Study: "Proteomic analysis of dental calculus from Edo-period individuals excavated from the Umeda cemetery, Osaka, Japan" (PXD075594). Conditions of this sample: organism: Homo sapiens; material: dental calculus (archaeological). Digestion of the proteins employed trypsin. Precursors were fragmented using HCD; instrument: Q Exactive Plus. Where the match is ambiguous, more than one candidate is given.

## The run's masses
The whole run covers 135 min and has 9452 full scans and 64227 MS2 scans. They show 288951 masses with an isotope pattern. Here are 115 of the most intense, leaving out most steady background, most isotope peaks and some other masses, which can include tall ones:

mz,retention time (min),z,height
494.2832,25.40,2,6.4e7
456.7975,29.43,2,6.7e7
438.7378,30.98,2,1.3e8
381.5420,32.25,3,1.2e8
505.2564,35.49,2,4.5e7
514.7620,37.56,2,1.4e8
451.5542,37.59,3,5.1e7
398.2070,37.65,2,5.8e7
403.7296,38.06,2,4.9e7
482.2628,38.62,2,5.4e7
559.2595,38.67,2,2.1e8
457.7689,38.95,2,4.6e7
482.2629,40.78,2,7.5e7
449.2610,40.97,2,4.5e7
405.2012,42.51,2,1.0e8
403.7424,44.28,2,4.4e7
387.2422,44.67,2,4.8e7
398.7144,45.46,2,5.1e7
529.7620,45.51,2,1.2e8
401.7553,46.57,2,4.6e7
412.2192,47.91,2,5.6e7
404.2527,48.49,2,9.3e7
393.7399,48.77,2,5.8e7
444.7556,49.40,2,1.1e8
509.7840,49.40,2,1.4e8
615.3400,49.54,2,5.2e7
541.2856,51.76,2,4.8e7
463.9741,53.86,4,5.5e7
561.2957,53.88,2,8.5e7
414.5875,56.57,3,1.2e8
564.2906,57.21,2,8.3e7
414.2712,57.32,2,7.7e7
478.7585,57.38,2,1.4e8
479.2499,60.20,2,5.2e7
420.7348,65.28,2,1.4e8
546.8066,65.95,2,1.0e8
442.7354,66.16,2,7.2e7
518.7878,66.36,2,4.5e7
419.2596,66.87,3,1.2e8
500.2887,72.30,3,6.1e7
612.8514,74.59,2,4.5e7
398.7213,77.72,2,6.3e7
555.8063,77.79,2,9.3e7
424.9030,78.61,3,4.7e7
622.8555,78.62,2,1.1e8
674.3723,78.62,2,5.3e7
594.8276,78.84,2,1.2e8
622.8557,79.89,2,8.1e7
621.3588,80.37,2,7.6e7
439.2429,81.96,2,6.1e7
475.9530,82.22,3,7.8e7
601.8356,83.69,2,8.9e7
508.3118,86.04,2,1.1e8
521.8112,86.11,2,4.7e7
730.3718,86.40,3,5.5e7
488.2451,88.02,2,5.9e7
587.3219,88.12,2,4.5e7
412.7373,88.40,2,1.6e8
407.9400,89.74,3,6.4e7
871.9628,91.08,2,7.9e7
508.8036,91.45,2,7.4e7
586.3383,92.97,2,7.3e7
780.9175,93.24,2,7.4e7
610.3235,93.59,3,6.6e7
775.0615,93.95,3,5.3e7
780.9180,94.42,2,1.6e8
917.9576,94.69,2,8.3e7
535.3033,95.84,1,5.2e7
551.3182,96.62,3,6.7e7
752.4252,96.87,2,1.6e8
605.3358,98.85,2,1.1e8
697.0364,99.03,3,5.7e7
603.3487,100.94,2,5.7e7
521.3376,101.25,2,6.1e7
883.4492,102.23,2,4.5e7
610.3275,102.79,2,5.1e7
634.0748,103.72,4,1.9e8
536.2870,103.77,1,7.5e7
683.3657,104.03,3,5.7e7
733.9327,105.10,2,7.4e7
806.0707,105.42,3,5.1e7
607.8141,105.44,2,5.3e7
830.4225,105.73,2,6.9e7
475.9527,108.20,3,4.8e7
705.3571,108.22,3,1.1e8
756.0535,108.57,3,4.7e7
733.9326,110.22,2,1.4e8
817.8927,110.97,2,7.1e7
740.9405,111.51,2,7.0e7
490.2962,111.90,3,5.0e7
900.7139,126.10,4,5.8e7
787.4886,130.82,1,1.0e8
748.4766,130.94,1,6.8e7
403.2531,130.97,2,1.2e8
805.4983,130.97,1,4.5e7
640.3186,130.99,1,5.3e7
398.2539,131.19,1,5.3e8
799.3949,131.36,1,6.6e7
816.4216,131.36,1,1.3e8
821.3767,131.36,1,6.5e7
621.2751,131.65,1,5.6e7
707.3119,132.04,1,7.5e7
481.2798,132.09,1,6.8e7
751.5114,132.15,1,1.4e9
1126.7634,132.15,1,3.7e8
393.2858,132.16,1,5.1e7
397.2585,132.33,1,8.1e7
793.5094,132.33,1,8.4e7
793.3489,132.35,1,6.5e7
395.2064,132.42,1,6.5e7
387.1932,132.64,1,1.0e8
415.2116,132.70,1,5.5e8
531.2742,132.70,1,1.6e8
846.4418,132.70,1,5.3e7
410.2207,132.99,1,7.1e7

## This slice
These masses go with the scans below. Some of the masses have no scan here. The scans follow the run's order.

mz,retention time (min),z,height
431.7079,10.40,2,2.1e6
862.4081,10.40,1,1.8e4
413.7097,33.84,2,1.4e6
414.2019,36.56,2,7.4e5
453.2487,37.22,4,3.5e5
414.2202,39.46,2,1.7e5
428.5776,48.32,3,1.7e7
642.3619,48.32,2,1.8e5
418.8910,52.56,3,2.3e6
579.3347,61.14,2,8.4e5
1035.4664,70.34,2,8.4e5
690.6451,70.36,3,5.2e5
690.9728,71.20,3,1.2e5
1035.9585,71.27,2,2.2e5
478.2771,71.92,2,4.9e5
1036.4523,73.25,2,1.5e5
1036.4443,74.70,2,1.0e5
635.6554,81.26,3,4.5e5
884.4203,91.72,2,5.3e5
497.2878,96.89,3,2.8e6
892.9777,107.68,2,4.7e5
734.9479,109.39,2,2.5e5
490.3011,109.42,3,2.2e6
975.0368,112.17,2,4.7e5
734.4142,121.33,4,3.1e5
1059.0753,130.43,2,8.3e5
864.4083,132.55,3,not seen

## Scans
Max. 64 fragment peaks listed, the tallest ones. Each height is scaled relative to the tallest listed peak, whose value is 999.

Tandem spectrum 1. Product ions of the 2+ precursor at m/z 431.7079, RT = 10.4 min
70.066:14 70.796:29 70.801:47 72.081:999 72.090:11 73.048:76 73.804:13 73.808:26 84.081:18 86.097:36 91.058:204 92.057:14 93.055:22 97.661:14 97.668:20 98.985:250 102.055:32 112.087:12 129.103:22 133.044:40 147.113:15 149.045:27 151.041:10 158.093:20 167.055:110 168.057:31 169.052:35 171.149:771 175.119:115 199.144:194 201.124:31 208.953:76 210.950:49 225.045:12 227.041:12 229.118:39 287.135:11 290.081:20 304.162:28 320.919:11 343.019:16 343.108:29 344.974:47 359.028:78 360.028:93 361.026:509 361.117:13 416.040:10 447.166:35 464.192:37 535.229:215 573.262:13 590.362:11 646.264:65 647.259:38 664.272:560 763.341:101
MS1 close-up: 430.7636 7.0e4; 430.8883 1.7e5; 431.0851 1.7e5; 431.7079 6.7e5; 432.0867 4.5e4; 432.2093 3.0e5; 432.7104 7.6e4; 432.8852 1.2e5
Top hit: VVEAC[Carbamidomethyl]ER, secure, 99%
Fragment assignments:
| m/z | ion |
|---|---|
| 72.081 | immonium V |
| 102.055 | immonium E |
| 112.087 | immonium R-NH3 |
| 133.044 | immonium C(cam) |
| 158.093 | y1-NH3 |
| 171.149 | a2 |
| 175.119 | y1 |
| 199.144 | b2 |
| 201.124 | int(VE-CO) |
| 229.118 | int(VE) |
| 287.135 | y2-NH3 |
| 290.081 | int(C[Carbamidomethyl]E) |
| 304.162 | y2 |
| 343.108 | int(EAC[Carbamidomethyl]-H2O) |
| 361.117 | int(EAC[Carbamidomethyl]) |
| 447.166 | y3-NH3 |
| 464.192 | y3 |
| 535.229 | y4 |
| 646.264 | y5-H2O |
| 664.272 | y5 |
| 763.341 | y6 |

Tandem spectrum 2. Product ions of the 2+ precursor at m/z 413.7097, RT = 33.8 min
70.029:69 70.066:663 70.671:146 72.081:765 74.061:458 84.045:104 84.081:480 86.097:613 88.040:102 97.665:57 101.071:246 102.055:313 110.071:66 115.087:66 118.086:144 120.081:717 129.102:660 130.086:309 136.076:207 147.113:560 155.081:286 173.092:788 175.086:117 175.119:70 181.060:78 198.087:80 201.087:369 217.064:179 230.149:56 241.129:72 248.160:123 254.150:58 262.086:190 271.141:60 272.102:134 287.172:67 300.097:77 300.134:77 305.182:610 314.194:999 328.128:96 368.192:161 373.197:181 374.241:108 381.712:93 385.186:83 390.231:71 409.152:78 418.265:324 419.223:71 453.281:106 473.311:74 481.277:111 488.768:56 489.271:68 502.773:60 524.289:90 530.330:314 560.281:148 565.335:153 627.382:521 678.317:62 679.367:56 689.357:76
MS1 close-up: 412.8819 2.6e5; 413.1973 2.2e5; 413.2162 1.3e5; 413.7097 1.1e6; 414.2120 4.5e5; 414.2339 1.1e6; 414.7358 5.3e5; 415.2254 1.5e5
Top hit: M[Oxidation]NFIGTK, secure, 99%
Fragment assignments:
| m/z | ion |
|---|---|
| 74.061 | immonium T |
| 84.081 | immonium K-NH3 |
| 86.097 | immonium L/I |
| 120.081 | immonium F |
| 129.102 | y1-H2O |
| 130.086 | y1-NH3 |
| 147.113 | y1 |
| 198.087 | b2-CH4SO |
| 230.149 | y2-H2O |
| 248.160 | y2 |
| 262.086 | b2 |
| 287.172 | y3-H2O |
| 305.182 | y3 |
| 381.712 | p-CH4SO^2 |
| 409.152 | b3 |
| 418.265 | y4 |
| 565.335 | y5 |

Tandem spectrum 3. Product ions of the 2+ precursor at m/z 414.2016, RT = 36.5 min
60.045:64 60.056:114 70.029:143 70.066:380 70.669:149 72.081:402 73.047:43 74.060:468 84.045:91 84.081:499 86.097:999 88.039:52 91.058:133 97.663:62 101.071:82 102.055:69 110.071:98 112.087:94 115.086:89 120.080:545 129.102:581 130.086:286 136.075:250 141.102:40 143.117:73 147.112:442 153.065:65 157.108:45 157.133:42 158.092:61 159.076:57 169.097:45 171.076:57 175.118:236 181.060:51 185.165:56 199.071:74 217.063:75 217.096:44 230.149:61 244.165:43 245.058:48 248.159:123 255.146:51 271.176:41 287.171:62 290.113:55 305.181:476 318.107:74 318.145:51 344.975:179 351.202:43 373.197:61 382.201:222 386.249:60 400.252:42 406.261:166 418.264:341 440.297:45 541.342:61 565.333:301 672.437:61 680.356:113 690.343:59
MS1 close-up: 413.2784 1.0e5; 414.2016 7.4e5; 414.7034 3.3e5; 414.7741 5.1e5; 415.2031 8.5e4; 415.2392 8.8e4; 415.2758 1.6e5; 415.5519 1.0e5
Against scan 2, this peptide measures about 0.98 Da heavier. The peaks in common include that scan's y1, y2, y3, y4 and y5.
Top hit: M[Oxidation]N[Deamidated]FIGTK, secure, 99%
Fragment assignments:
| m/z | ion |
|---|---|
| 74.060 | immonium T |
| 84.081 | immonium K-NH3 |
| 86.097 | immonium L/I |
| 120.080 | immonium F |
| 129.102 | y1-H2O |
| 130.086 | y1-NH3 |
| 147.112 | y1 |
| 199.071 | b2-CH4SO |
| 230.149 | y2-H2O |
| 245.058 | b2-H2O |
| 248.159 | y2 |
| 287.171 | y3-H2O |
| 305.181 | y3 |
| 382.201 | p-CH4SO^2 |
| 400.252 | y4-H2O |
| 418.264 | y4 |
| 565.333 | y5 |
| 680.356 | y6 |

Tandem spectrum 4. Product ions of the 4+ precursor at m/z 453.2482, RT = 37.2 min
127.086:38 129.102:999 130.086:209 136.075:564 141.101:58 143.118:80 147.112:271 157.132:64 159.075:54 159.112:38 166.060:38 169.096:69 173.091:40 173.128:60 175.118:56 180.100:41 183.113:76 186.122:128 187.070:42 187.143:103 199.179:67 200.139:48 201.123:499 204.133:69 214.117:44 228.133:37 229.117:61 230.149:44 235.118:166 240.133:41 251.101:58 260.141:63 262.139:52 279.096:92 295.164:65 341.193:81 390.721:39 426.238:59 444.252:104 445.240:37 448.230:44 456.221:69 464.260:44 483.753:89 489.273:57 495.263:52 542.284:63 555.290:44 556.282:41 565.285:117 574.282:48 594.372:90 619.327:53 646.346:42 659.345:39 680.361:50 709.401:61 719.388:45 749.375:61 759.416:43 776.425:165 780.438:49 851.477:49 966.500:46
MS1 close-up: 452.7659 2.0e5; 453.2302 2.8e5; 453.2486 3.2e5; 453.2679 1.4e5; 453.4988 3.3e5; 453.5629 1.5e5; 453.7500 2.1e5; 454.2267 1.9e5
Top hit: TKPHVNIGTIGHVDHGK, favoured, 70%; or TKPHVNIGTLGHVDHGK, outside chance, 25%
The sequence fits with Ile and with Leu.
Fragment assignments (top candidate):
| m/z | ion |
|---|---|
| 129.102 | y1-H2O |
| 130.086 | y1-NH3 |
| 147.112 | y1 |
| 186.122 | y2-H2O |
| 204.133 | y2 |
| 230.149 | b2 |
| 341.193 | y3 |
| 456.221 | y4 |
| 464.260 | b4 |
| 495.263 | y14^3 |
| 555.290 | y5 |
| 749.375 | y7 |

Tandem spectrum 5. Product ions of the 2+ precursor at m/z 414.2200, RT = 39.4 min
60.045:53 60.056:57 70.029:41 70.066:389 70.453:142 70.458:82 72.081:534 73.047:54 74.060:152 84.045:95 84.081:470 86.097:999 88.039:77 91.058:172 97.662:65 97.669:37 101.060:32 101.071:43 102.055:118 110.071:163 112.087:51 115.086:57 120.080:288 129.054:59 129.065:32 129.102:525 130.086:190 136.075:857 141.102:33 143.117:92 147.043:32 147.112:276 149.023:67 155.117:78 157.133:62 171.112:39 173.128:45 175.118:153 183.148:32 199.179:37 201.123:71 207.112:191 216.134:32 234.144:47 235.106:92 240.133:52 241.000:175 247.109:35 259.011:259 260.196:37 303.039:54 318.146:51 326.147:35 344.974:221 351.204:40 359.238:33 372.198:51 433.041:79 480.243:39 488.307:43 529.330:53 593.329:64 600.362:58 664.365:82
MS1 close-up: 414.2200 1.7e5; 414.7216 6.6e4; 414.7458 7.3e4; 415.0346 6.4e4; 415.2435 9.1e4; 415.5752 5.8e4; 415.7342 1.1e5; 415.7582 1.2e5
Top hit: YAVM[Oxidation]ISK, uncertain, 50%; or anything else, uncertain, 50%
Fragment assignments:
| m/z | ion |
|---|---|
| 60.045 | immonium S |
| 72.081 | immonium V |
| 84.081 | immonium K-NH3 |
| 86.097 | immonium L/I |
| 129.102 | y1-H2O |
| 130.086 | y1-NH3 |
| 136.075 | immonium Y |
| 147.112 | y1 |
| 207.112 | a2 |
| 216.134 | y2-H2O |
| 234.144 | y2 |
| 235.106 | b2 |
| 318.146 | int(AVM[Oxidation]) |
| 529.330 | y5-CH4SO |
| 593.329 | y5 |
| 664.365 | y6 |

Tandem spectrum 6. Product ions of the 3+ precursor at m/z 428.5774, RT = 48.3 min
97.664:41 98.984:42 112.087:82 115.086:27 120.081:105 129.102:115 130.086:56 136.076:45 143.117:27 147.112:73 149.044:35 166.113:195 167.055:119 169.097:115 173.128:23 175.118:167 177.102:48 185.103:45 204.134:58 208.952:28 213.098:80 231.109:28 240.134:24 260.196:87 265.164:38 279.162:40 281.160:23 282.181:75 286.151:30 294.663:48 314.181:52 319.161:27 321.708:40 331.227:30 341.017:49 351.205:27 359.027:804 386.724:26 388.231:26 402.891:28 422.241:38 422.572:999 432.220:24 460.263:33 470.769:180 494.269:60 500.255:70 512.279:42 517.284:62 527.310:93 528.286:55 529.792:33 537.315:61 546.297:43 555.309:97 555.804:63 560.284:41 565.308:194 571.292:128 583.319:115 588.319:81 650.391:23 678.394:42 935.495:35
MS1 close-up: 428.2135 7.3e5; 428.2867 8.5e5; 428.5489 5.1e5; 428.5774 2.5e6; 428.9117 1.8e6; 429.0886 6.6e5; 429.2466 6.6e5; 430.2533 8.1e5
Top hit: SLREPLQERR, secure, 98%
Fragment assignments:
| m/z | ion |
|---|---|
| 112.087 | immonium R-NH3 |
| 166.113 | y2^2 |
| 173.128 | a2 |
| 175.118 | y1 |
| 286.151 | y4-NH3^2 |
| 294.663 | y4^2 |
| 351.205 | y5^2 |
| 422.572 | p-H2O^3 |
| 460.263 | y3 |
| 546.297 | b9-H2O^2 |
| 555.309 | b9^2 |
| 565.308 | b5-H2O |
| 571.292 | y4-NH3 |
| 583.319 | b5 |
| 588.319 | y4 |
| 678.394 | b6-H2O |
| 935.495 | b8-H2O |

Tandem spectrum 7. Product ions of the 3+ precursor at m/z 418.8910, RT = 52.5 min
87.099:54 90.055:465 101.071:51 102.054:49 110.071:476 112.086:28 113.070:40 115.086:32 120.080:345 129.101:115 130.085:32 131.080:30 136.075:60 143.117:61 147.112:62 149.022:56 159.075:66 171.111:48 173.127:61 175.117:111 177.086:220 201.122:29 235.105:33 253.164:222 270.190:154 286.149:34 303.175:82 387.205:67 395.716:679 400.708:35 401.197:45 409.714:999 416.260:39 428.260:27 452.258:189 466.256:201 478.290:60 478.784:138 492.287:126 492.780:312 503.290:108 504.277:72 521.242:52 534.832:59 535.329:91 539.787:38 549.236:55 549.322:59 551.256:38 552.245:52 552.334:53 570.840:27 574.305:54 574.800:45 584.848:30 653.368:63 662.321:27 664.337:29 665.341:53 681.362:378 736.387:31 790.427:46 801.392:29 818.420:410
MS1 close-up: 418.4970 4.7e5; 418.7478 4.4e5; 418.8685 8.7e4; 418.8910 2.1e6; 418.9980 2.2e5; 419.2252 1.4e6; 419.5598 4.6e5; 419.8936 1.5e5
Top hit: IRPGQEHIFSA, secure, 99%
Fragment assignments:
| m/z | ion |
|---|---|
| 90.055 | y1 |
| 101.071 | immonium Q |
| 102.054 | immonium E |
| 110.071 | immonium H |
| 112.086 | immonium R-NH3 |
| 120.080 | immonium F |
| 159.075 | y2-H2O |
| 175.117 | b3-H2O^2 |
| 177.086 | y2 |
| 235.105 | int(FS) |
| 253.164 | b2-NH3 |
| 270.190 | b2 |
| 400.708 | b7-H2O^2 |
| 401.197 | b7-NH3^2 |
| 409.714 | b7^2 |
| 466.256 | b8^2 |
| 539.787 | b9^2 |
| 549.236 | int(PGQEH) |
| 653.368 | a6 |
| 662.321 | int(PGQEHI) |
| 664.337 | b6-NH3 |
| 681.362 | b6 |
| 790.427 | a7 |
| 801.392 | b7-NH3 |
| 818.420 | b7 |

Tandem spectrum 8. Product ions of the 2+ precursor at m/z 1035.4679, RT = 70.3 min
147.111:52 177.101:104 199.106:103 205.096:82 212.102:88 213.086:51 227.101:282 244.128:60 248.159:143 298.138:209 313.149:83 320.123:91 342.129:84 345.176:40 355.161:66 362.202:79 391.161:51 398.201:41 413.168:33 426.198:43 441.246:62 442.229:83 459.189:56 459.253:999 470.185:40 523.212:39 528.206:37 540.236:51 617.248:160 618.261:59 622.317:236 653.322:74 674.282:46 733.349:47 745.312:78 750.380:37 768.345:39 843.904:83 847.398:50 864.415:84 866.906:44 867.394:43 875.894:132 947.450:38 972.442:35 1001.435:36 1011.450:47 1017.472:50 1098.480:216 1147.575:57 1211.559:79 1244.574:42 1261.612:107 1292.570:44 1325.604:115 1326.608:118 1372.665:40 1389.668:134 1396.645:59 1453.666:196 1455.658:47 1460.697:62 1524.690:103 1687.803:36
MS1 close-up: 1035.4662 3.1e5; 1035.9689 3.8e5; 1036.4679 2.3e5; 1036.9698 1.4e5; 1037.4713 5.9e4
Top hit: GFDPEAGANLSM[Oxidation]NQYPNTK, secure, 99%
Fragment assignments:
| m/z | ion |
|---|---|
| 147.111 | y1 |
| 177.101 | a2 |
| 199.106 | int(PE-CO) |
| 205.096 | b2 |
| 212.102 | int(PN) |
| 213.086 | int(DP) |
| 227.101 | int(PE) |
| 248.159 | y2 |
| 298.138 | int(PEA) |
| 313.149 | int(PNT) |
| 320.123 | b3 |
| 342.129 | int(DPE) |
| 345.176 | y3-NH3 |
| 355.161 | int(PEAG) |
| 362.202 | y3 |
| 426.198 | int(PEAGA) |
| 441.246 | y4-H2O |
| 442.229 | y4-NH3 |
| 459.253 | y4 |
| 528.206 | b5-H2O |
| 540.236 | int(PEAGAN) |
| 617.248 | b6 |
| 622.317 | y5 |
| 674.282 | b7 |
| 733.349 | y6-NH3 |
| 745.312 | b8 |
| 750.380 | y6 |
| 843.904 | y16-CH4SO^2 |
| 847.398 | y7-NH3 |
| 864.415 | y7 |
| 866.906 | y16-H2O^2 |
| 867.394 | y16-NH3^2 |
| 875.894 | y16^2 |
| 947.450 | y8-CH4SO |
| 972.442 | b10 |
| 1011.450 | y8 |
| 1098.480 | y9 |
| 1147.575 | y10-CH4SO |
| 1211.559 | y10 |
| 1261.612 | y11-CH4SO |
| 1325.604 | y11 |
| 1326.608 | y11+i |
| 1389.668 | y13-CH4SO |
| 1396.645 | y12 |
| 1453.666 | y13 |
| 1460.697 | y14-CH4SO |
| 1524.690 | y14 |

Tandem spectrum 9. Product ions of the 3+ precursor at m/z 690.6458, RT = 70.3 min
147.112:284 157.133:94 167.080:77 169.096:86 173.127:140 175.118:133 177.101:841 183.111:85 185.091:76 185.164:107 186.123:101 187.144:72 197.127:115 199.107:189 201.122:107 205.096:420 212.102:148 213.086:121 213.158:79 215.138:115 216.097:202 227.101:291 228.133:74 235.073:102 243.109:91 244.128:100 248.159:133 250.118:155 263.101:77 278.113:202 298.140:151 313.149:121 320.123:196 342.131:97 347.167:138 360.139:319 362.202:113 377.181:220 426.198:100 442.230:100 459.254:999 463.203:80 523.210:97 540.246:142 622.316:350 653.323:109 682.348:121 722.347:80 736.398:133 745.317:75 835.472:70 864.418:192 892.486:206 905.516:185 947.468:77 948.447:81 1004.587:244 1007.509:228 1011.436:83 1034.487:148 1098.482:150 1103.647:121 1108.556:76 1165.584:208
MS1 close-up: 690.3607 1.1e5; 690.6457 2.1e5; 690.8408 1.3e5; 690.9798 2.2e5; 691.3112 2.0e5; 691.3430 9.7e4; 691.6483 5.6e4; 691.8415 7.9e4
The same neutral mass as scan 8, at another charge and at about the same time. Shared peaks include that scan's b8, y1, y2, y3, y4, y5, y7 and y9.
Top hit: GFDPEAGANLSM[Oxidation]NQYPNTK, secure, 99%
Fragment assignments:
| m/z | ion |
|---|---|
| 147.112 | y1 |
| 177.101 | a2 |
| 205.096 | b2 |
| 243.109 | int(GAN) |
| 248.159 | y2 |
| 298.140 | int(PEA) |
| 313.149 | int(PNT) |
| 320.123 | b3 |
| 342.131 | int(DPE) |
| 362.202 | y3 |
| 426.198 | int(PEAGA) |
| 442.230 | y4-NH3 |
| 459.254 | y4 |
| 622.316 | y5 |
| 745.317 | b8 |
| 864.418 | y7 |
| 1034.487 | y9-CH4SO |
| 1098.482 | y9 |

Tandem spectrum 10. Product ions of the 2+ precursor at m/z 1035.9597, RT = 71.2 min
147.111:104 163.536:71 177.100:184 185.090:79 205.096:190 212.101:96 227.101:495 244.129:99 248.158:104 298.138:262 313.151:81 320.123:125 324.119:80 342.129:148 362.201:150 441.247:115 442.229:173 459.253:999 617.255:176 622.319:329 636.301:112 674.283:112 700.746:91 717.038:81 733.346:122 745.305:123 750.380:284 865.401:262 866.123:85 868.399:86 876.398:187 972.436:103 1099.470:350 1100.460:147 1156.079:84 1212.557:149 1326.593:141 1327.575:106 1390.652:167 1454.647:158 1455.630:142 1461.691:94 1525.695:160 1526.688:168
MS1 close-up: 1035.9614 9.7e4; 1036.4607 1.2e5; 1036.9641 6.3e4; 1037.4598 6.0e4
Relative to scan 8, this peptide measures about 0.98 Da heavier. Shared peaks include that scan's b8, b10, y1, y2, y3, y4, y5 and y6. Shifted by that mass: scan 8's y7 to 865.401, y9 to 1099.470, y10 to 1212.557, y11 to 1326.593, y13 to 1454.647.
Top hit: GFDPEAGANLSM[Oxidation]N[Deamidated]QYPNTK, probable, 95%
Fragment assignments:
| m/z | ion |
|---|---|
| 147.111 | y1 |
| 177.100 | a2 |
| 205.096 | b2 |
| 212.101 | int(PN) |
| 227.101 | int(PE) |
| 248.158 | y2 |
| 298.138 | int(PEA) |
| 313.151 | int(PNT) |
| 320.123 | b3 |
| 324.119 | int(DPE-H2O) |
| 342.129 | int(DPE) |
| 362.201 | y3 |
| 441.247 | y4-H2O |
| 442.229 | y4-NH3 |
| 459.253 | y4 |
| 617.255 | b6 |
| 622.319 | y5 |
| 674.283 | b7 |
| 733.346 | y6-NH3 |
| 745.305 | b8 |
| 750.380 | y6 |
| 865.401 | y7 |
| 876.398 | y16^2 |
| 972.436 | b10 |
| 1099.470 | y9 |
| 1212.557 | y10 |
| 1326.593 | y11 |
| 1390.652 | y13-CH4SO |
| 1454.647 | y13 |
| 1461.691 | y14-CH4SO |
| 1525.695 | y14 |
| 1526.688 | y14+i |

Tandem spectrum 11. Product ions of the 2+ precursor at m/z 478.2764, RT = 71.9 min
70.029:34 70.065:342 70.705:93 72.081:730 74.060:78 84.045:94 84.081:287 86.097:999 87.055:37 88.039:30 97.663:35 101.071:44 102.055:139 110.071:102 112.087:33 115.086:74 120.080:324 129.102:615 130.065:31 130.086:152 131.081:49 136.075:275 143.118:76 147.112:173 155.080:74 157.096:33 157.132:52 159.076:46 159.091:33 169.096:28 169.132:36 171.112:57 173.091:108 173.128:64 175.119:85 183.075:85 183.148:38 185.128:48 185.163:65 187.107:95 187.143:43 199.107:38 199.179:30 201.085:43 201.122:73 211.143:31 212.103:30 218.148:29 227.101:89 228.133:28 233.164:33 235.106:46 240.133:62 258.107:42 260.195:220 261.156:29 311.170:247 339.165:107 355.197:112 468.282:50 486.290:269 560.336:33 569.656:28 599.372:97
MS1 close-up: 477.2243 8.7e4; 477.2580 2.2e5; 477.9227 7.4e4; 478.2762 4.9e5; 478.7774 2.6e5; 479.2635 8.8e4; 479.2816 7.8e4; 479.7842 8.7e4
Top hit: EAGVLPEKL, secure, 98%
Fragment assignments:
| m/z | ion |
|---|---|
| 70.065 | immonium P |
| 72.081 | immonium V |
| 84.045 | immonium E-H2O |
| 84.081 | immonium K-NH3 |
| 86.097 | immonium L/I |
| 102.055 | a1 |
| 129.102 | int(GV-CO) |
| 157.096 | int(GV) |
| 173.091 | a2 |
| 183.075 | b2-H2O |
| 183.148 | int(LP-CO) |
| 199.107 | int(PE-CO) |
| 201.085 | b2 |
| 211.143 | int(LP) |
| 227.101 | int(PE) |
| 228.133 | int(AGV) |
| 258.107 | b3 |
| 260.195 | y2 |
| 339.165 | b4-H2O |
| 355.197 | int(PEK) |
| 468.282 | y4-H2O |
| 486.290 | y4 |
| 599.372 | y5 |

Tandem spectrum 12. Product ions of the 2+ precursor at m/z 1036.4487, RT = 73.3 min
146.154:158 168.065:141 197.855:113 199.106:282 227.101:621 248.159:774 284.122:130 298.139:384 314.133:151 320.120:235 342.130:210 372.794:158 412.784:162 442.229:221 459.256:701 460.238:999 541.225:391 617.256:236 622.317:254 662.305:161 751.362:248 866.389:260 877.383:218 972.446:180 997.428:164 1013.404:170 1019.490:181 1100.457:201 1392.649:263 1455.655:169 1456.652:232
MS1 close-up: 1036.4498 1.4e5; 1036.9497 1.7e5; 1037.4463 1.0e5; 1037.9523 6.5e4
Relative to scan 10, this peptide measures about 0.98 Da heavier. Shared peaks include that scan's b3, b6, b10, y2, y4 and y5. Shifted by that mass: that scan's y6 to 751.362, y7 to 866.389, y9 to 1100.457, y13 to 1455.655.
Top hit: GFDPEAGANLSM[Oxidation]N[Deamidated]Q[Deamidated]YPNTK, probable, 90%; or GFDPEAGANLSM[Oxidation]N[Deamidated]QYPN[Deamidated]TK, outside chance, 10%
The doubt is over which residue is modified.
Fragment assignments (top candidate):
| m/z | ion |
|---|---|
| 199.106 | int(PE-CO) |
| 227.101 | int(PE) |
| 248.159 | y2 |
| 298.139 | int(PEA) |
| 320.120 | b3 |
| 342.130 | int(DPE) |
| 442.229 | y4-NH3 |
| 459.256 | y4 |
| 617.256 | b6 |
| 622.317 | y5 |
| 751.362 | y6 |
| 866.389 | y7 |
| 972.446 | b10 |
| 1100.457 | y9 |
| 1455.655 | y13 |
| 1456.652 | y13+i |

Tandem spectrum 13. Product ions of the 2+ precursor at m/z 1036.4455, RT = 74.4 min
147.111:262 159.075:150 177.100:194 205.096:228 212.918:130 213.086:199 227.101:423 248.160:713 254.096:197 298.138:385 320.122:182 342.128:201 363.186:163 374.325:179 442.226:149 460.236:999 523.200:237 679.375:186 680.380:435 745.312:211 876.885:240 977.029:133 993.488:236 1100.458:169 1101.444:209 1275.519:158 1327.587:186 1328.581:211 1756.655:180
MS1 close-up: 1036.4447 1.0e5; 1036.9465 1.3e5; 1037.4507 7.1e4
The same precursor as scan 12. A modification may sit on another residue here, which would move the fragments between the two sites. Shared peaks include that scan's b3, y2 and y9.
Top hit: GFDPEAGANLSM[Oxidation]N[Deamidated]QYPN[Deamidated]TK, uncertain, 60%; or GFDPEAGANLSM[Oxidation]NQ[Deamidated]YPN[Deamidated]TK, outside chance, 25%; or anything else, outside chance, 15%
The doubt is over which residue is modified.
Fragment assignments (top candidate):
| m/z | ion |
|---|---|
| 147.111 | y1 |
| 177.100 | a2 |
| 205.096 | b2 |
| 213.086 | int(DP) |
| 227.101 | int(PE) |
| 248.160 | y2 |
| 298.138 | int(PEA) |
| 320.122 | b3 |
| 342.128 | int(DPE) |
| 363.186 | y3 |
| 442.226 | y4-H2O |
| 460.236 | y4 |
| 745.312 | b8 |
| 876.885 | y16^2 |
| 1100.458 | y9 |
| 1327.587 | y11 |
| 1328.581 | y11+i |

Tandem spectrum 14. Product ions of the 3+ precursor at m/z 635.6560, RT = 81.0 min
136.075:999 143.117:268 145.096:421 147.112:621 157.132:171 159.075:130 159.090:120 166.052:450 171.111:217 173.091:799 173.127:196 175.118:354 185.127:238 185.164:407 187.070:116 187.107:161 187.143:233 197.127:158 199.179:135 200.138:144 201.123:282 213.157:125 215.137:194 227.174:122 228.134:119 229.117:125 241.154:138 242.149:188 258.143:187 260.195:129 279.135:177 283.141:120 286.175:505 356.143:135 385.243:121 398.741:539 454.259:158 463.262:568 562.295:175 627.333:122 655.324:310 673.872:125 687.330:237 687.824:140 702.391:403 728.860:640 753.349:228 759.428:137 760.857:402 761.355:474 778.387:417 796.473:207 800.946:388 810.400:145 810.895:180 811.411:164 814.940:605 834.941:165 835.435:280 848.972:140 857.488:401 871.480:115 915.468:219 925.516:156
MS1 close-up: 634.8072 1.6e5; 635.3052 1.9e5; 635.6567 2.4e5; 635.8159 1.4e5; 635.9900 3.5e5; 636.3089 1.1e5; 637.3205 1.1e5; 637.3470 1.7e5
Top hit: TALVFGQ[Deamidated]M[Oxidation]DEPPGTRLR, probable, 85%; or anything else, outside chance, 15%
Fragment assignments:
| m/z | ion |
|---|---|
| 145.096 | a2 |
| 173.091 | b2 |
| 175.118 | y1 |
| 286.175 | b3 |
| 385.243 | b4 |
| 398.741 | y7^2 |
| 454.259 | y8-H2O^2 |
| 463.262 | y8^2 |
| 655.324 | y12-CH4SO^2 |
| 687.330 | y12^2 |
| 728.860 | y13-CH4SO^2 |
| 760.857 | y13^2 |
| 761.355 | y13^2+i |
| 796.473 | y7 |
| 810.400 | y14^2 |
| 810.895 | y14^2+i |
| 925.516 | y8 |

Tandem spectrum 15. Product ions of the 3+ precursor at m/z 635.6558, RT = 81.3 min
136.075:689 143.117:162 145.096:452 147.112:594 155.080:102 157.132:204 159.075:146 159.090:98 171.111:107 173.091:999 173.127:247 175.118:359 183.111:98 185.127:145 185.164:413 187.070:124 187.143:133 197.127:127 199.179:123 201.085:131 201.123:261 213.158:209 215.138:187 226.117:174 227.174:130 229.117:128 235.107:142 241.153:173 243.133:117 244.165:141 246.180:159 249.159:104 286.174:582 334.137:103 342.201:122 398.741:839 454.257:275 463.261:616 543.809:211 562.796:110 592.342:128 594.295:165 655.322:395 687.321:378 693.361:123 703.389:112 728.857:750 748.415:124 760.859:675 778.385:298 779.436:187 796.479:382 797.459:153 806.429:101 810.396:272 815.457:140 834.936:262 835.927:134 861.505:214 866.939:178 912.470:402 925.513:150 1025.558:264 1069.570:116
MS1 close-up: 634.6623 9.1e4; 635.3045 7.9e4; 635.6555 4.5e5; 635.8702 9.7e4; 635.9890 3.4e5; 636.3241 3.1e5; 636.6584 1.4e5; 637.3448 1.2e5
The same precursor as scan 14 and at about the same time. The peaks in common include scan 14's y1, y7, y7^2, y8, y8^2, y12^2, y13^2 and y14^2.
Top hit: TALVFGQ[Deamidated]M[Oxidation]DEPPGTRLR, probable, 95%
Fragment assignments:
| m/z | ion |
|---|---|
| 145.096 | a2 |
| 155.080 | b2-H2O |
| 173.091 | b2 |
| 175.118 | y1 |
| 286.174 | b3 |
| 334.137 | int(FGQ[Deamidated]) |
| 398.741 | y7^2 |
| 454.257 | y8-H2O^2 |
| 463.261 | y8^2 |
| 594.295 | y10^2 |
| 655.322 | y12-CH4SO^2 |
| 687.321 | y12^2 |
| 728.857 | y13-CH4SO^2 |
| 760.859 | y13^2 |
| 779.436 | y7-NH3 |
| 796.479 | y7 |
| 810.396 | y14^2 |
| 834.936 | y15-CH4SO^2 |
| 866.939 | y15^2 |
| 925.513 | y8 |

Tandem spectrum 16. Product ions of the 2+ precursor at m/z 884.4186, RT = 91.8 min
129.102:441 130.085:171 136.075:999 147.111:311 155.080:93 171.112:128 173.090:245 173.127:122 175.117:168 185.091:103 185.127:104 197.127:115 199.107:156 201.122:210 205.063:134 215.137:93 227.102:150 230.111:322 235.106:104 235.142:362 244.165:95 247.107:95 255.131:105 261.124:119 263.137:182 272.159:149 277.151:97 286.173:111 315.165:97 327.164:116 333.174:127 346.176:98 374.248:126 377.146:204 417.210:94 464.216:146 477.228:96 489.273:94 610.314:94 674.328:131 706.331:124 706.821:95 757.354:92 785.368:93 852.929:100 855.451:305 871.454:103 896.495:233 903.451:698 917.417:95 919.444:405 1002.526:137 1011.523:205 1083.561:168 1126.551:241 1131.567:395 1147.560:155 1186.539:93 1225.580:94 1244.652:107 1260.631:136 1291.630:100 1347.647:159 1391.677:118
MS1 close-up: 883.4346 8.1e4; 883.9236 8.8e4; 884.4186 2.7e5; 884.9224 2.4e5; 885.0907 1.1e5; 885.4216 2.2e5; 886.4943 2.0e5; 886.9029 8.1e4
Top hit: TAGM[Oxidation]M[Oxidation]IEVPSAALMADK, secure, 99%
Fragment assignments:
| m/z | ion |
|---|---|
| 129.102 | y1-H2O |
| 130.085 | y1-NH3 |
| 147.111 | y1 |
| 155.080 | b2-H2O |
| 173.090 | b2 |
| 230.111 | b3 |
| 315.165 | y3-H2O |
| 327.164 | int(PSAA) |
| 333.174 | y3 |
| 377.146 | b4 |
| 464.216 | y4 |
| 903.451 | y9 |
| 1002.526 | y10 |
| 1131.567 | y11 |
| 1244.652 | y12 |
| 1391.677 | y13 |

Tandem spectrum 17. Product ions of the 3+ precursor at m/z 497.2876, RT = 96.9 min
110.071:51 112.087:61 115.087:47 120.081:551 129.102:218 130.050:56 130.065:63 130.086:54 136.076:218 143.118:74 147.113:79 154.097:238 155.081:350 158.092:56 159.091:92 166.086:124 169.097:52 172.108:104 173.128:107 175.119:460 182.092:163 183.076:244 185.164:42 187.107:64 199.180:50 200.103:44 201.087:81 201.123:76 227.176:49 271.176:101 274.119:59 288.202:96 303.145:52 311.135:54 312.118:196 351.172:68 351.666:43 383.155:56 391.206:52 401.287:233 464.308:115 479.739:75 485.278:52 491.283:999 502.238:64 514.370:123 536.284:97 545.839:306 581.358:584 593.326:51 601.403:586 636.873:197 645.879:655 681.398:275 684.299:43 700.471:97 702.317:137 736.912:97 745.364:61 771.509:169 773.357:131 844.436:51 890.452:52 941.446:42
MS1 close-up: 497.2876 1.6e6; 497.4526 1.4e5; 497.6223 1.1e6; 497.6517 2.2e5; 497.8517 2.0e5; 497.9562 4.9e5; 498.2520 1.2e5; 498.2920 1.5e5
Top hit: QAEAYRAVSLLLR, secure, 99%
Fragment assignments:
| m/z | ion |
|---|---|
| 112.087 | immonium R-NH3 |
| 136.076 | immonium Y |
| 158.092 | y1-NH3 |
| 169.097 | int(VS-H2O) |
| 172.108 | a2 |
| 173.128 | int(SL-CO) |
| 175.119 | y1 |
| 182.092 | b2-H2O |
| 183.076 | b2-NH3 |
| 187.107 | int(VS) |
| 199.180 | int(LL-CO) |
| 200.103 | b2 |
| 201.087 | int(AE) |
| 201.123 | int(SL) |
| 227.176 | int(LL) |
| 271.176 | y2-NH3 |
| 288.202 | y2 |
| 311.135 | b3-H2O |
| 312.118 | b3-NH3 |
| 351.172 | b6-H2O^2 |
| 351.666 | b6-NH3^2 |
| 383.155 | b4-NH3 |
| 391.206 | int(AYR) |
| 401.287 | y3 |
| 464.308 | y8^2 |
| 479.739 | b9-H2O^2 |
| 491.283 | p-H2O^3 |
| 514.370 | y4 |
| 536.284 | b10-H2O^2 |
| 545.839 | y9^2 |
| 581.358 | y10^2 |
| 601.403 | y5 |
| 636.873 | y11-H2O^2 |
| 645.879 | y11^2 |
| 681.398 | y12^2 |
| 700.471 | y6 |
| 702.317 | b6-NH3 |
| 771.509 | y7 |
| 773.357 | b7-NH3 |

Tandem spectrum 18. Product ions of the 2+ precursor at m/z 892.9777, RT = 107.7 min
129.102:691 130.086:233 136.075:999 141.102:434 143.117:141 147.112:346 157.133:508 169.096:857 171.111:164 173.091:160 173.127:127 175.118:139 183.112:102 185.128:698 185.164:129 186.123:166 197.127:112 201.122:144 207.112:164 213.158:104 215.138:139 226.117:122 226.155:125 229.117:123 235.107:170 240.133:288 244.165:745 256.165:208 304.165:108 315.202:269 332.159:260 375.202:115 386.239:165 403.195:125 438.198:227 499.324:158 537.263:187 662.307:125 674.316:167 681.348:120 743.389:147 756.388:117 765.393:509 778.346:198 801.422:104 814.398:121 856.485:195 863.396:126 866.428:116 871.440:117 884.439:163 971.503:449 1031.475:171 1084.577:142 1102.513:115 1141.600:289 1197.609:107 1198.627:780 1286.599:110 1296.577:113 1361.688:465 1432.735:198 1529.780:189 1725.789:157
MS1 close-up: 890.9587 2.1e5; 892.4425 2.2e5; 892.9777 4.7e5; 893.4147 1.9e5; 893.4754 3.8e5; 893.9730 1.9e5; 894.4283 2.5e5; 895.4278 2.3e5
Top hit: AIAPAYGGIN[Deamidated]LEDIAAPK, secure, 99%
Fragment assignments:
| m/z | ion |
|---|---|
| 129.102 | y1-H2O |
| 130.086 | y1-NH3 |
| 136.075 | immonium Y |
| 141.102 | int(AP-CO) |
| 143.117 | int(GI-CO) |
| 147.112 | y1 |
| 157.133 | a2 |
| 169.096 | int(AP) |
| 171.111 | int(GI) |
| 185.128 | b2 |
| 201.122 | int(IN[Deamidated]-CO) |
| 207.112 | int(AY-CO) |
| 226.155 | y2-H2O |
| 229.117 | int(IN[Deamidated]) |
| 235.107 | int(AY) |
| 240.133 | int(APA) |
| 244.165 | y2 |
| 256.165 | b3 |
| 315.202 | y3 |
| 332.159 | int(PAY) |
| 386.239 | y4 |
| 403.195 | int(APAY) |
| 499.324 | y5 |
| 681.348 | y13^2 |
| 743.389 | y7 |
| 756.388 | y15-H2O^2 |
| 765.393 | y15^2 |
| 971.503 | y9 |
| 1084.577 | y10 |
| 1141.600 | y11 |
| 1198.627 | y12 |
| 1361.688 | y13 |
| 1432.735 | y14 |
| 1529.780 | y15 |

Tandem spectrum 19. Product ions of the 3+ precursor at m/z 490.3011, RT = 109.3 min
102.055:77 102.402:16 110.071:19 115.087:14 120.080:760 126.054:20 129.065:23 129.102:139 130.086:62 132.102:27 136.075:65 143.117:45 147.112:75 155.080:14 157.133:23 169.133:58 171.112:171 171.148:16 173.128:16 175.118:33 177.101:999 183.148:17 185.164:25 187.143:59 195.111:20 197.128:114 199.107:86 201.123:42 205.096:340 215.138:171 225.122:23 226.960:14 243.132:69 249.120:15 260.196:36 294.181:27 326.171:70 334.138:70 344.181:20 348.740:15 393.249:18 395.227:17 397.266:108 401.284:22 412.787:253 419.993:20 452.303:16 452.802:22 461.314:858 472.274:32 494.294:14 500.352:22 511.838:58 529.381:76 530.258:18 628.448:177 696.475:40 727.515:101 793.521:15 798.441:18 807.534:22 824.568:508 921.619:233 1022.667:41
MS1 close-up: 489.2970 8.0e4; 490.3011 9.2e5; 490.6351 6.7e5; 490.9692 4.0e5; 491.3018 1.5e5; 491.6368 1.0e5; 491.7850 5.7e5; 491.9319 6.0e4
Top hit: GFEITPPVVLRLK, secure, 99%
Fragment assignments:
| m/z | ion |
|---|---|
| 102.055 | immonium E |
| 120.080 | immonium F |
| 129.102 | y1-H2O |
| 130.086 | y1-NH3 |
| 147.112 | y1 |
| 169.133 | int(PV-CO) |
| 171.112 | int(TP-CO) |
| 177.101 | a2 |
| 187.143 | int(IT-CO) |
| 195.111 | int(PP) |
| 197.128 | int(PV) |
| 199.107 | int(TP) |
| 205.096 | b2 |
| 215.138 | int(IT) |
| 225.122 | int(EI-H2O) |
| 243.132 | int(EI) |
| 260.196 | y2 |
| 294.181 | int(PPV) |
| 326.171 | int(EIT-H2O) |
| 334.138 | b3 |
| 344.181 | int(EIT) |
| 393.249 | int(PPVV) |
| 395.227 | int(TPPV) |
| 412.787 | y7^2 |
| 452.802 | y8-NH3^2 |
| 461.314 | y8^2 |
| 511.838 | y9^2 |
| 529.381 | y4 |
| 530.258 | b5-H2O |
| 628.448 | y5 |
| 727.515 | y6 |
| 824.568 | y7 |
| 921.619 | y8 |
| 1022.667 | y9 |

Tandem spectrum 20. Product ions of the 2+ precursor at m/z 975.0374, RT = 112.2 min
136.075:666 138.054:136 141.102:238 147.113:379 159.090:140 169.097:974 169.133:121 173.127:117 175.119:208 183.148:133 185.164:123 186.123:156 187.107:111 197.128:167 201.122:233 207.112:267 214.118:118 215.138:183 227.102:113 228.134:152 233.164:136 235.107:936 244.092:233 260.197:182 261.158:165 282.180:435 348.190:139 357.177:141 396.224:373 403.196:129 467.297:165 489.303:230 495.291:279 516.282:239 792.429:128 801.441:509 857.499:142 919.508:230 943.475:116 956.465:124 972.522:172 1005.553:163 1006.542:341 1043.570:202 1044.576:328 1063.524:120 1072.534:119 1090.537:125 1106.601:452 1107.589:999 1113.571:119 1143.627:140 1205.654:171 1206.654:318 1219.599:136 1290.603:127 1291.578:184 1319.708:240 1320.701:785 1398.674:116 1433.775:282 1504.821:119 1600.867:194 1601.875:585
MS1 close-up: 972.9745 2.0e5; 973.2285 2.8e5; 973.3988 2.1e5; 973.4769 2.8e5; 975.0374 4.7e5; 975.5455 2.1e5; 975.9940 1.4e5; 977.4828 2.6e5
Top hit: YAIPAINVTSSQ[Deamidated]TLSAALK, probable, 95%
Fragment assignments:
| m/z | ion |
|---|---|
| 136.075 | immonium Y |
| 141.102 | int(PA-CO) |
| 147.113 | y1 |
| 169.097 | int(PA) |
| 173.127 | int(VT-CO) |
| 186.123 | int(NV-CO) |
| 197.128 | int(TL-H2O) |
| 201.122 | int(VT) |
| 207.112 | a2 |
| 214.118 | int(NV) |
| 215.138 | int(TL) |
| 228.134 | int(IN) |
| 235.107 | b2 |
| 260.197 | y2 |
| 282.180 | int(AIP) |
| 348.190 | b3 |
| 396.224 | int(PAIN) |
| 489.303 | y5 |
| 495.291 | int(PAINV) |
| 516.282 | b5 |
| 792.429 | y16-H2O^2 |
| 801.441 | y16^2 |
| 919.508 | y9 |
| 1006.542 | y10 |
| 1107.589 | y11 |
| 1206.654 | y12 |
| 1320.701 | y13 |
| 1433.775 | y14 |
| 1504.821 | y15 |
| 1601.875 | y16 |

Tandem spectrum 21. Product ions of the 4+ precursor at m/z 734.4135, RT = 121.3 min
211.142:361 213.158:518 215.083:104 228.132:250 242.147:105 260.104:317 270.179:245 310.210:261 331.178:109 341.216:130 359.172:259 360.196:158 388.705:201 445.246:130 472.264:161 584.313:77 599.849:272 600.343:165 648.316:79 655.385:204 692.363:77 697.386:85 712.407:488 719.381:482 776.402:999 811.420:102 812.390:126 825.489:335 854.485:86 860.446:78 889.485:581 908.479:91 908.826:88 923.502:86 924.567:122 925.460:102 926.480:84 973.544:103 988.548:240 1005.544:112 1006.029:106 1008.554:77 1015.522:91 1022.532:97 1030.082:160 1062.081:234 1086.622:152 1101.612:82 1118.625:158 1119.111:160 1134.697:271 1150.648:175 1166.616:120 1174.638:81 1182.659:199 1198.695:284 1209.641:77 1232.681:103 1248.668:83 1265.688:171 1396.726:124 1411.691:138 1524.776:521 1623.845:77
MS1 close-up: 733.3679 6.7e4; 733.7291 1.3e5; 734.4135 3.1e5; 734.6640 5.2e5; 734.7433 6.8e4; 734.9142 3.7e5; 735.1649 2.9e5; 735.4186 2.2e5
Top hit: IVGAMVQIITYRDYLPLVLGPTAM[Oxidation]RK, secure, 99%
Fragment assignments:
| m/z | ion |
|---|---|
| 211.142 | int(LP) |
| 213.158 | b2 |
| 228.132 | int(VQ) |
| 242.147 | int(QI) |
| 260.104 | int(GAM) |
| 270.179 | b3 |
| 310.210 | int(PLV) |
| 341.216 | b4 |
| 359.172 | int(MVQ) |
| 360.196 | y6^2 |
| 388.705 | y7^2 |
| 445.246 | y8^2 |
| 599.849 | y11^2 |
| 655.385 | y6-CH4SO |
| 712.407 | y7-CH4SO |
| 719.381 | y6 |
| 776.402 | y7 |
| 825.489 | y8-CH4SO |
| 889.485 | y8 |
| 973.544 | y17-CH4SO^2 |
| 988.548 | y9 |
| 1005.544 | y17^2 |
| 1030.082 | y18-CH4SO^2 |
| 1062.081 | y18^2 |
| 1086.622 | y19-CH4SO^2 |
| 1118.625 | y19^2 |
| 1134.697 | y11-CH4SO |
| 1150.648 | y20-CH4SO^2 |
| 1182.659 | y20^2 |
| 1198.695 | y11 |
| 1623.845 | b14 |

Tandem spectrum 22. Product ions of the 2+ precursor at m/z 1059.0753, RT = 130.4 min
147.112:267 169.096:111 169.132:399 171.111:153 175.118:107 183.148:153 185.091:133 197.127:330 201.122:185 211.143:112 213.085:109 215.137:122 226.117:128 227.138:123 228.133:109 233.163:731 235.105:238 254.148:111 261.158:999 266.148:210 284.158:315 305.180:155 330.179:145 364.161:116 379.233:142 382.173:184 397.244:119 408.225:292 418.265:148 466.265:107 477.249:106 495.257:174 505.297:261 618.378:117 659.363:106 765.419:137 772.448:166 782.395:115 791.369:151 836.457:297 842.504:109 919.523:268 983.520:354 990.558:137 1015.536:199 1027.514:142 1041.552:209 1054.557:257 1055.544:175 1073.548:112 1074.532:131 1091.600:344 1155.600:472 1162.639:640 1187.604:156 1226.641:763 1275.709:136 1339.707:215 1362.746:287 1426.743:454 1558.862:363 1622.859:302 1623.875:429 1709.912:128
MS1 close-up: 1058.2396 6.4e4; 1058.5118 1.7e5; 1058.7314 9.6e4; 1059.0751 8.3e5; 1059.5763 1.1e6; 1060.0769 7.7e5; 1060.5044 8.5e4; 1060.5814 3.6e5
Top hit: IFFSPVSIATAFAM[Oxidation]LSLGTK, secure, 99%
Fragment assignments:
| m/z | ion |
|---|---|
| 147.112 | y1 |
| 169.132 | int(PV-CO) |
| 171.111 | int(LG) |
| 185.091 | int(SP) |
| 197.127 | int(PV) |
| 201.122 | int(SI) |
| 233.163 | a2 |
| 235.105 | int(FS) |
| 261.158 | b2 |
| 266.148 | int(SPV-H2O) |
| 284.158 | int(SPV) |
| 305.180 | y3 |
| 364.161 | int(FFS-H2O) |
| 382.173 | int(FFS) |
| 397.244 | int(PVSI) |
| 408.225 | b3 |
| 418.265 | y4 |
| 477.249 | b4-H2O |
| 495.257 | b4 |
| 505.297 | y5 |
| 618.378 | y6 |
| 765.419 | y7 |
| 772.448 | y8-CH4SO |
| 836.457 | y8 |
| 919.523 | y9-CH4SO |
| 983.520 | y9 |
| 990.558 | y10-CH4SO |
| 1054.557 | y10 |
| 1091.600 | y11-CH4SO |
| 1155.600 | y11 |
| 1162.639 | y12-CH4SO |
| 1226.641 | y12 |
| 1339.707 | y13 |
| 1362.746 | y14-CH4SO |
| 1426.743 | y14 |
| 1622.859 | y16 |
| 1623.875 | y16+i |
| 1709.912 | y17 |

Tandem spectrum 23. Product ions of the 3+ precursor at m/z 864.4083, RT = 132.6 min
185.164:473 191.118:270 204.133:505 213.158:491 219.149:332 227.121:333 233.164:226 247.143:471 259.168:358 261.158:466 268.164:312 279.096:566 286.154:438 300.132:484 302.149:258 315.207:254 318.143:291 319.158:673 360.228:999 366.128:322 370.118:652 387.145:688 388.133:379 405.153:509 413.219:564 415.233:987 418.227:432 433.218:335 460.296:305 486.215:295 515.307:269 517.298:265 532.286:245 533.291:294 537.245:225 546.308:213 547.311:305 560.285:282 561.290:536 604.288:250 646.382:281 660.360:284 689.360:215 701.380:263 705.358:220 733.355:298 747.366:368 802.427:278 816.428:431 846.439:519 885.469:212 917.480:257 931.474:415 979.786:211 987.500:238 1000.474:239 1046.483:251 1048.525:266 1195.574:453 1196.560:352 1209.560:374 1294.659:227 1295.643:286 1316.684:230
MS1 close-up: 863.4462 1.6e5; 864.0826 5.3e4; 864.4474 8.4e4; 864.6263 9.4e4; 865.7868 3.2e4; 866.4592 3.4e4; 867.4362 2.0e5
Top hit: EADAIC[Carbamidomethyl]M[Oxidation]VTRAFEDPDVVHVDGK at M+1, uncertain, 45%; or anything else, uncertain, 55%
Fragment assignments:
| m/z | ion |
|---|---|
| 204.133 | y2 |
| 319.158 | y3 |
| 387.145 | b4 |
| 418.227 | y4 |
| 1195.574 | y21^2 |
| 1209.560 | y11 |

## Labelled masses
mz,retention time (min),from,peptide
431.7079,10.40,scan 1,VVEAC[Carbamidomethyl]ER
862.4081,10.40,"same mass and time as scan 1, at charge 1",VVEAC[Carbamidomethyl]ER
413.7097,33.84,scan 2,M[Oxidation]NFIGTK
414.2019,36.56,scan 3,M[Oxidation]N[Deamidated]FIGTK
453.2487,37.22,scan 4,TKPHVNIGTIGHVDHGK (I or L uncertain)
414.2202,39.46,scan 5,YAVM[Oxidation]ISK (uncertain)
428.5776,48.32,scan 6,SLREPLQERR
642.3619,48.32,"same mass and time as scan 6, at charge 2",SLREPLQERR
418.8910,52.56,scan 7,IRPGQEHIFSA
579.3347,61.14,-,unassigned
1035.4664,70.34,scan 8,GFDPEAGANLSM[Oxidation]NQYPNTK
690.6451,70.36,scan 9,GFDPEAGANLSM[Oxidation]NQYPNTK
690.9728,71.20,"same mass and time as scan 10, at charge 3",GFDPEAGANLSM[Oxidation]N[Deamidated]QYPNTK
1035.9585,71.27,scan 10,GFDPEAGANLSM[Oxidation]N[Deamidated]QYPNTK
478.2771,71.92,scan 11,EAGVLPEKL
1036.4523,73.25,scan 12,GFDPEAGANLSM[Oxidation]N[Deamidated]Q[Deamidated]YPNTK (site uncertain)
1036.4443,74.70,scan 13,GFDPEAGANLSM[Oxidation]N[Deamidated]QYPN[Deamidated]TK (site uncertain)
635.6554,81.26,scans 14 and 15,TALVFGQ[Deamidated]M[Oxidation]DEPPGTRLR
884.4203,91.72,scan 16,TAGM[Oxidation]M[Oxidation]IEVPSAALMADK
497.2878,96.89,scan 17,QAEAYRAVSLLLR
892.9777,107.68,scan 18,AIAPAYGGIN[Deamidated]LEDIAAPK
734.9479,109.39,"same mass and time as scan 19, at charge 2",GFEITPPVVLRLK
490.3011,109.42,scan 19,GFEITPPVVLRLK
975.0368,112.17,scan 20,YAIPAINVTSSQ[Deamidated]TLSAALK
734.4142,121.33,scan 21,IVGAMVQIITYRDYLPLVLGPTAM[Oxidation]RK
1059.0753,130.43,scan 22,IFFSPVSIATAFAM[Oxidation]LSLGTK
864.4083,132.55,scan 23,EADAIC[Carbamidomethyl]M[Oxidation]VTRAFEDPDVVHVDGK at M+1 (only a guess)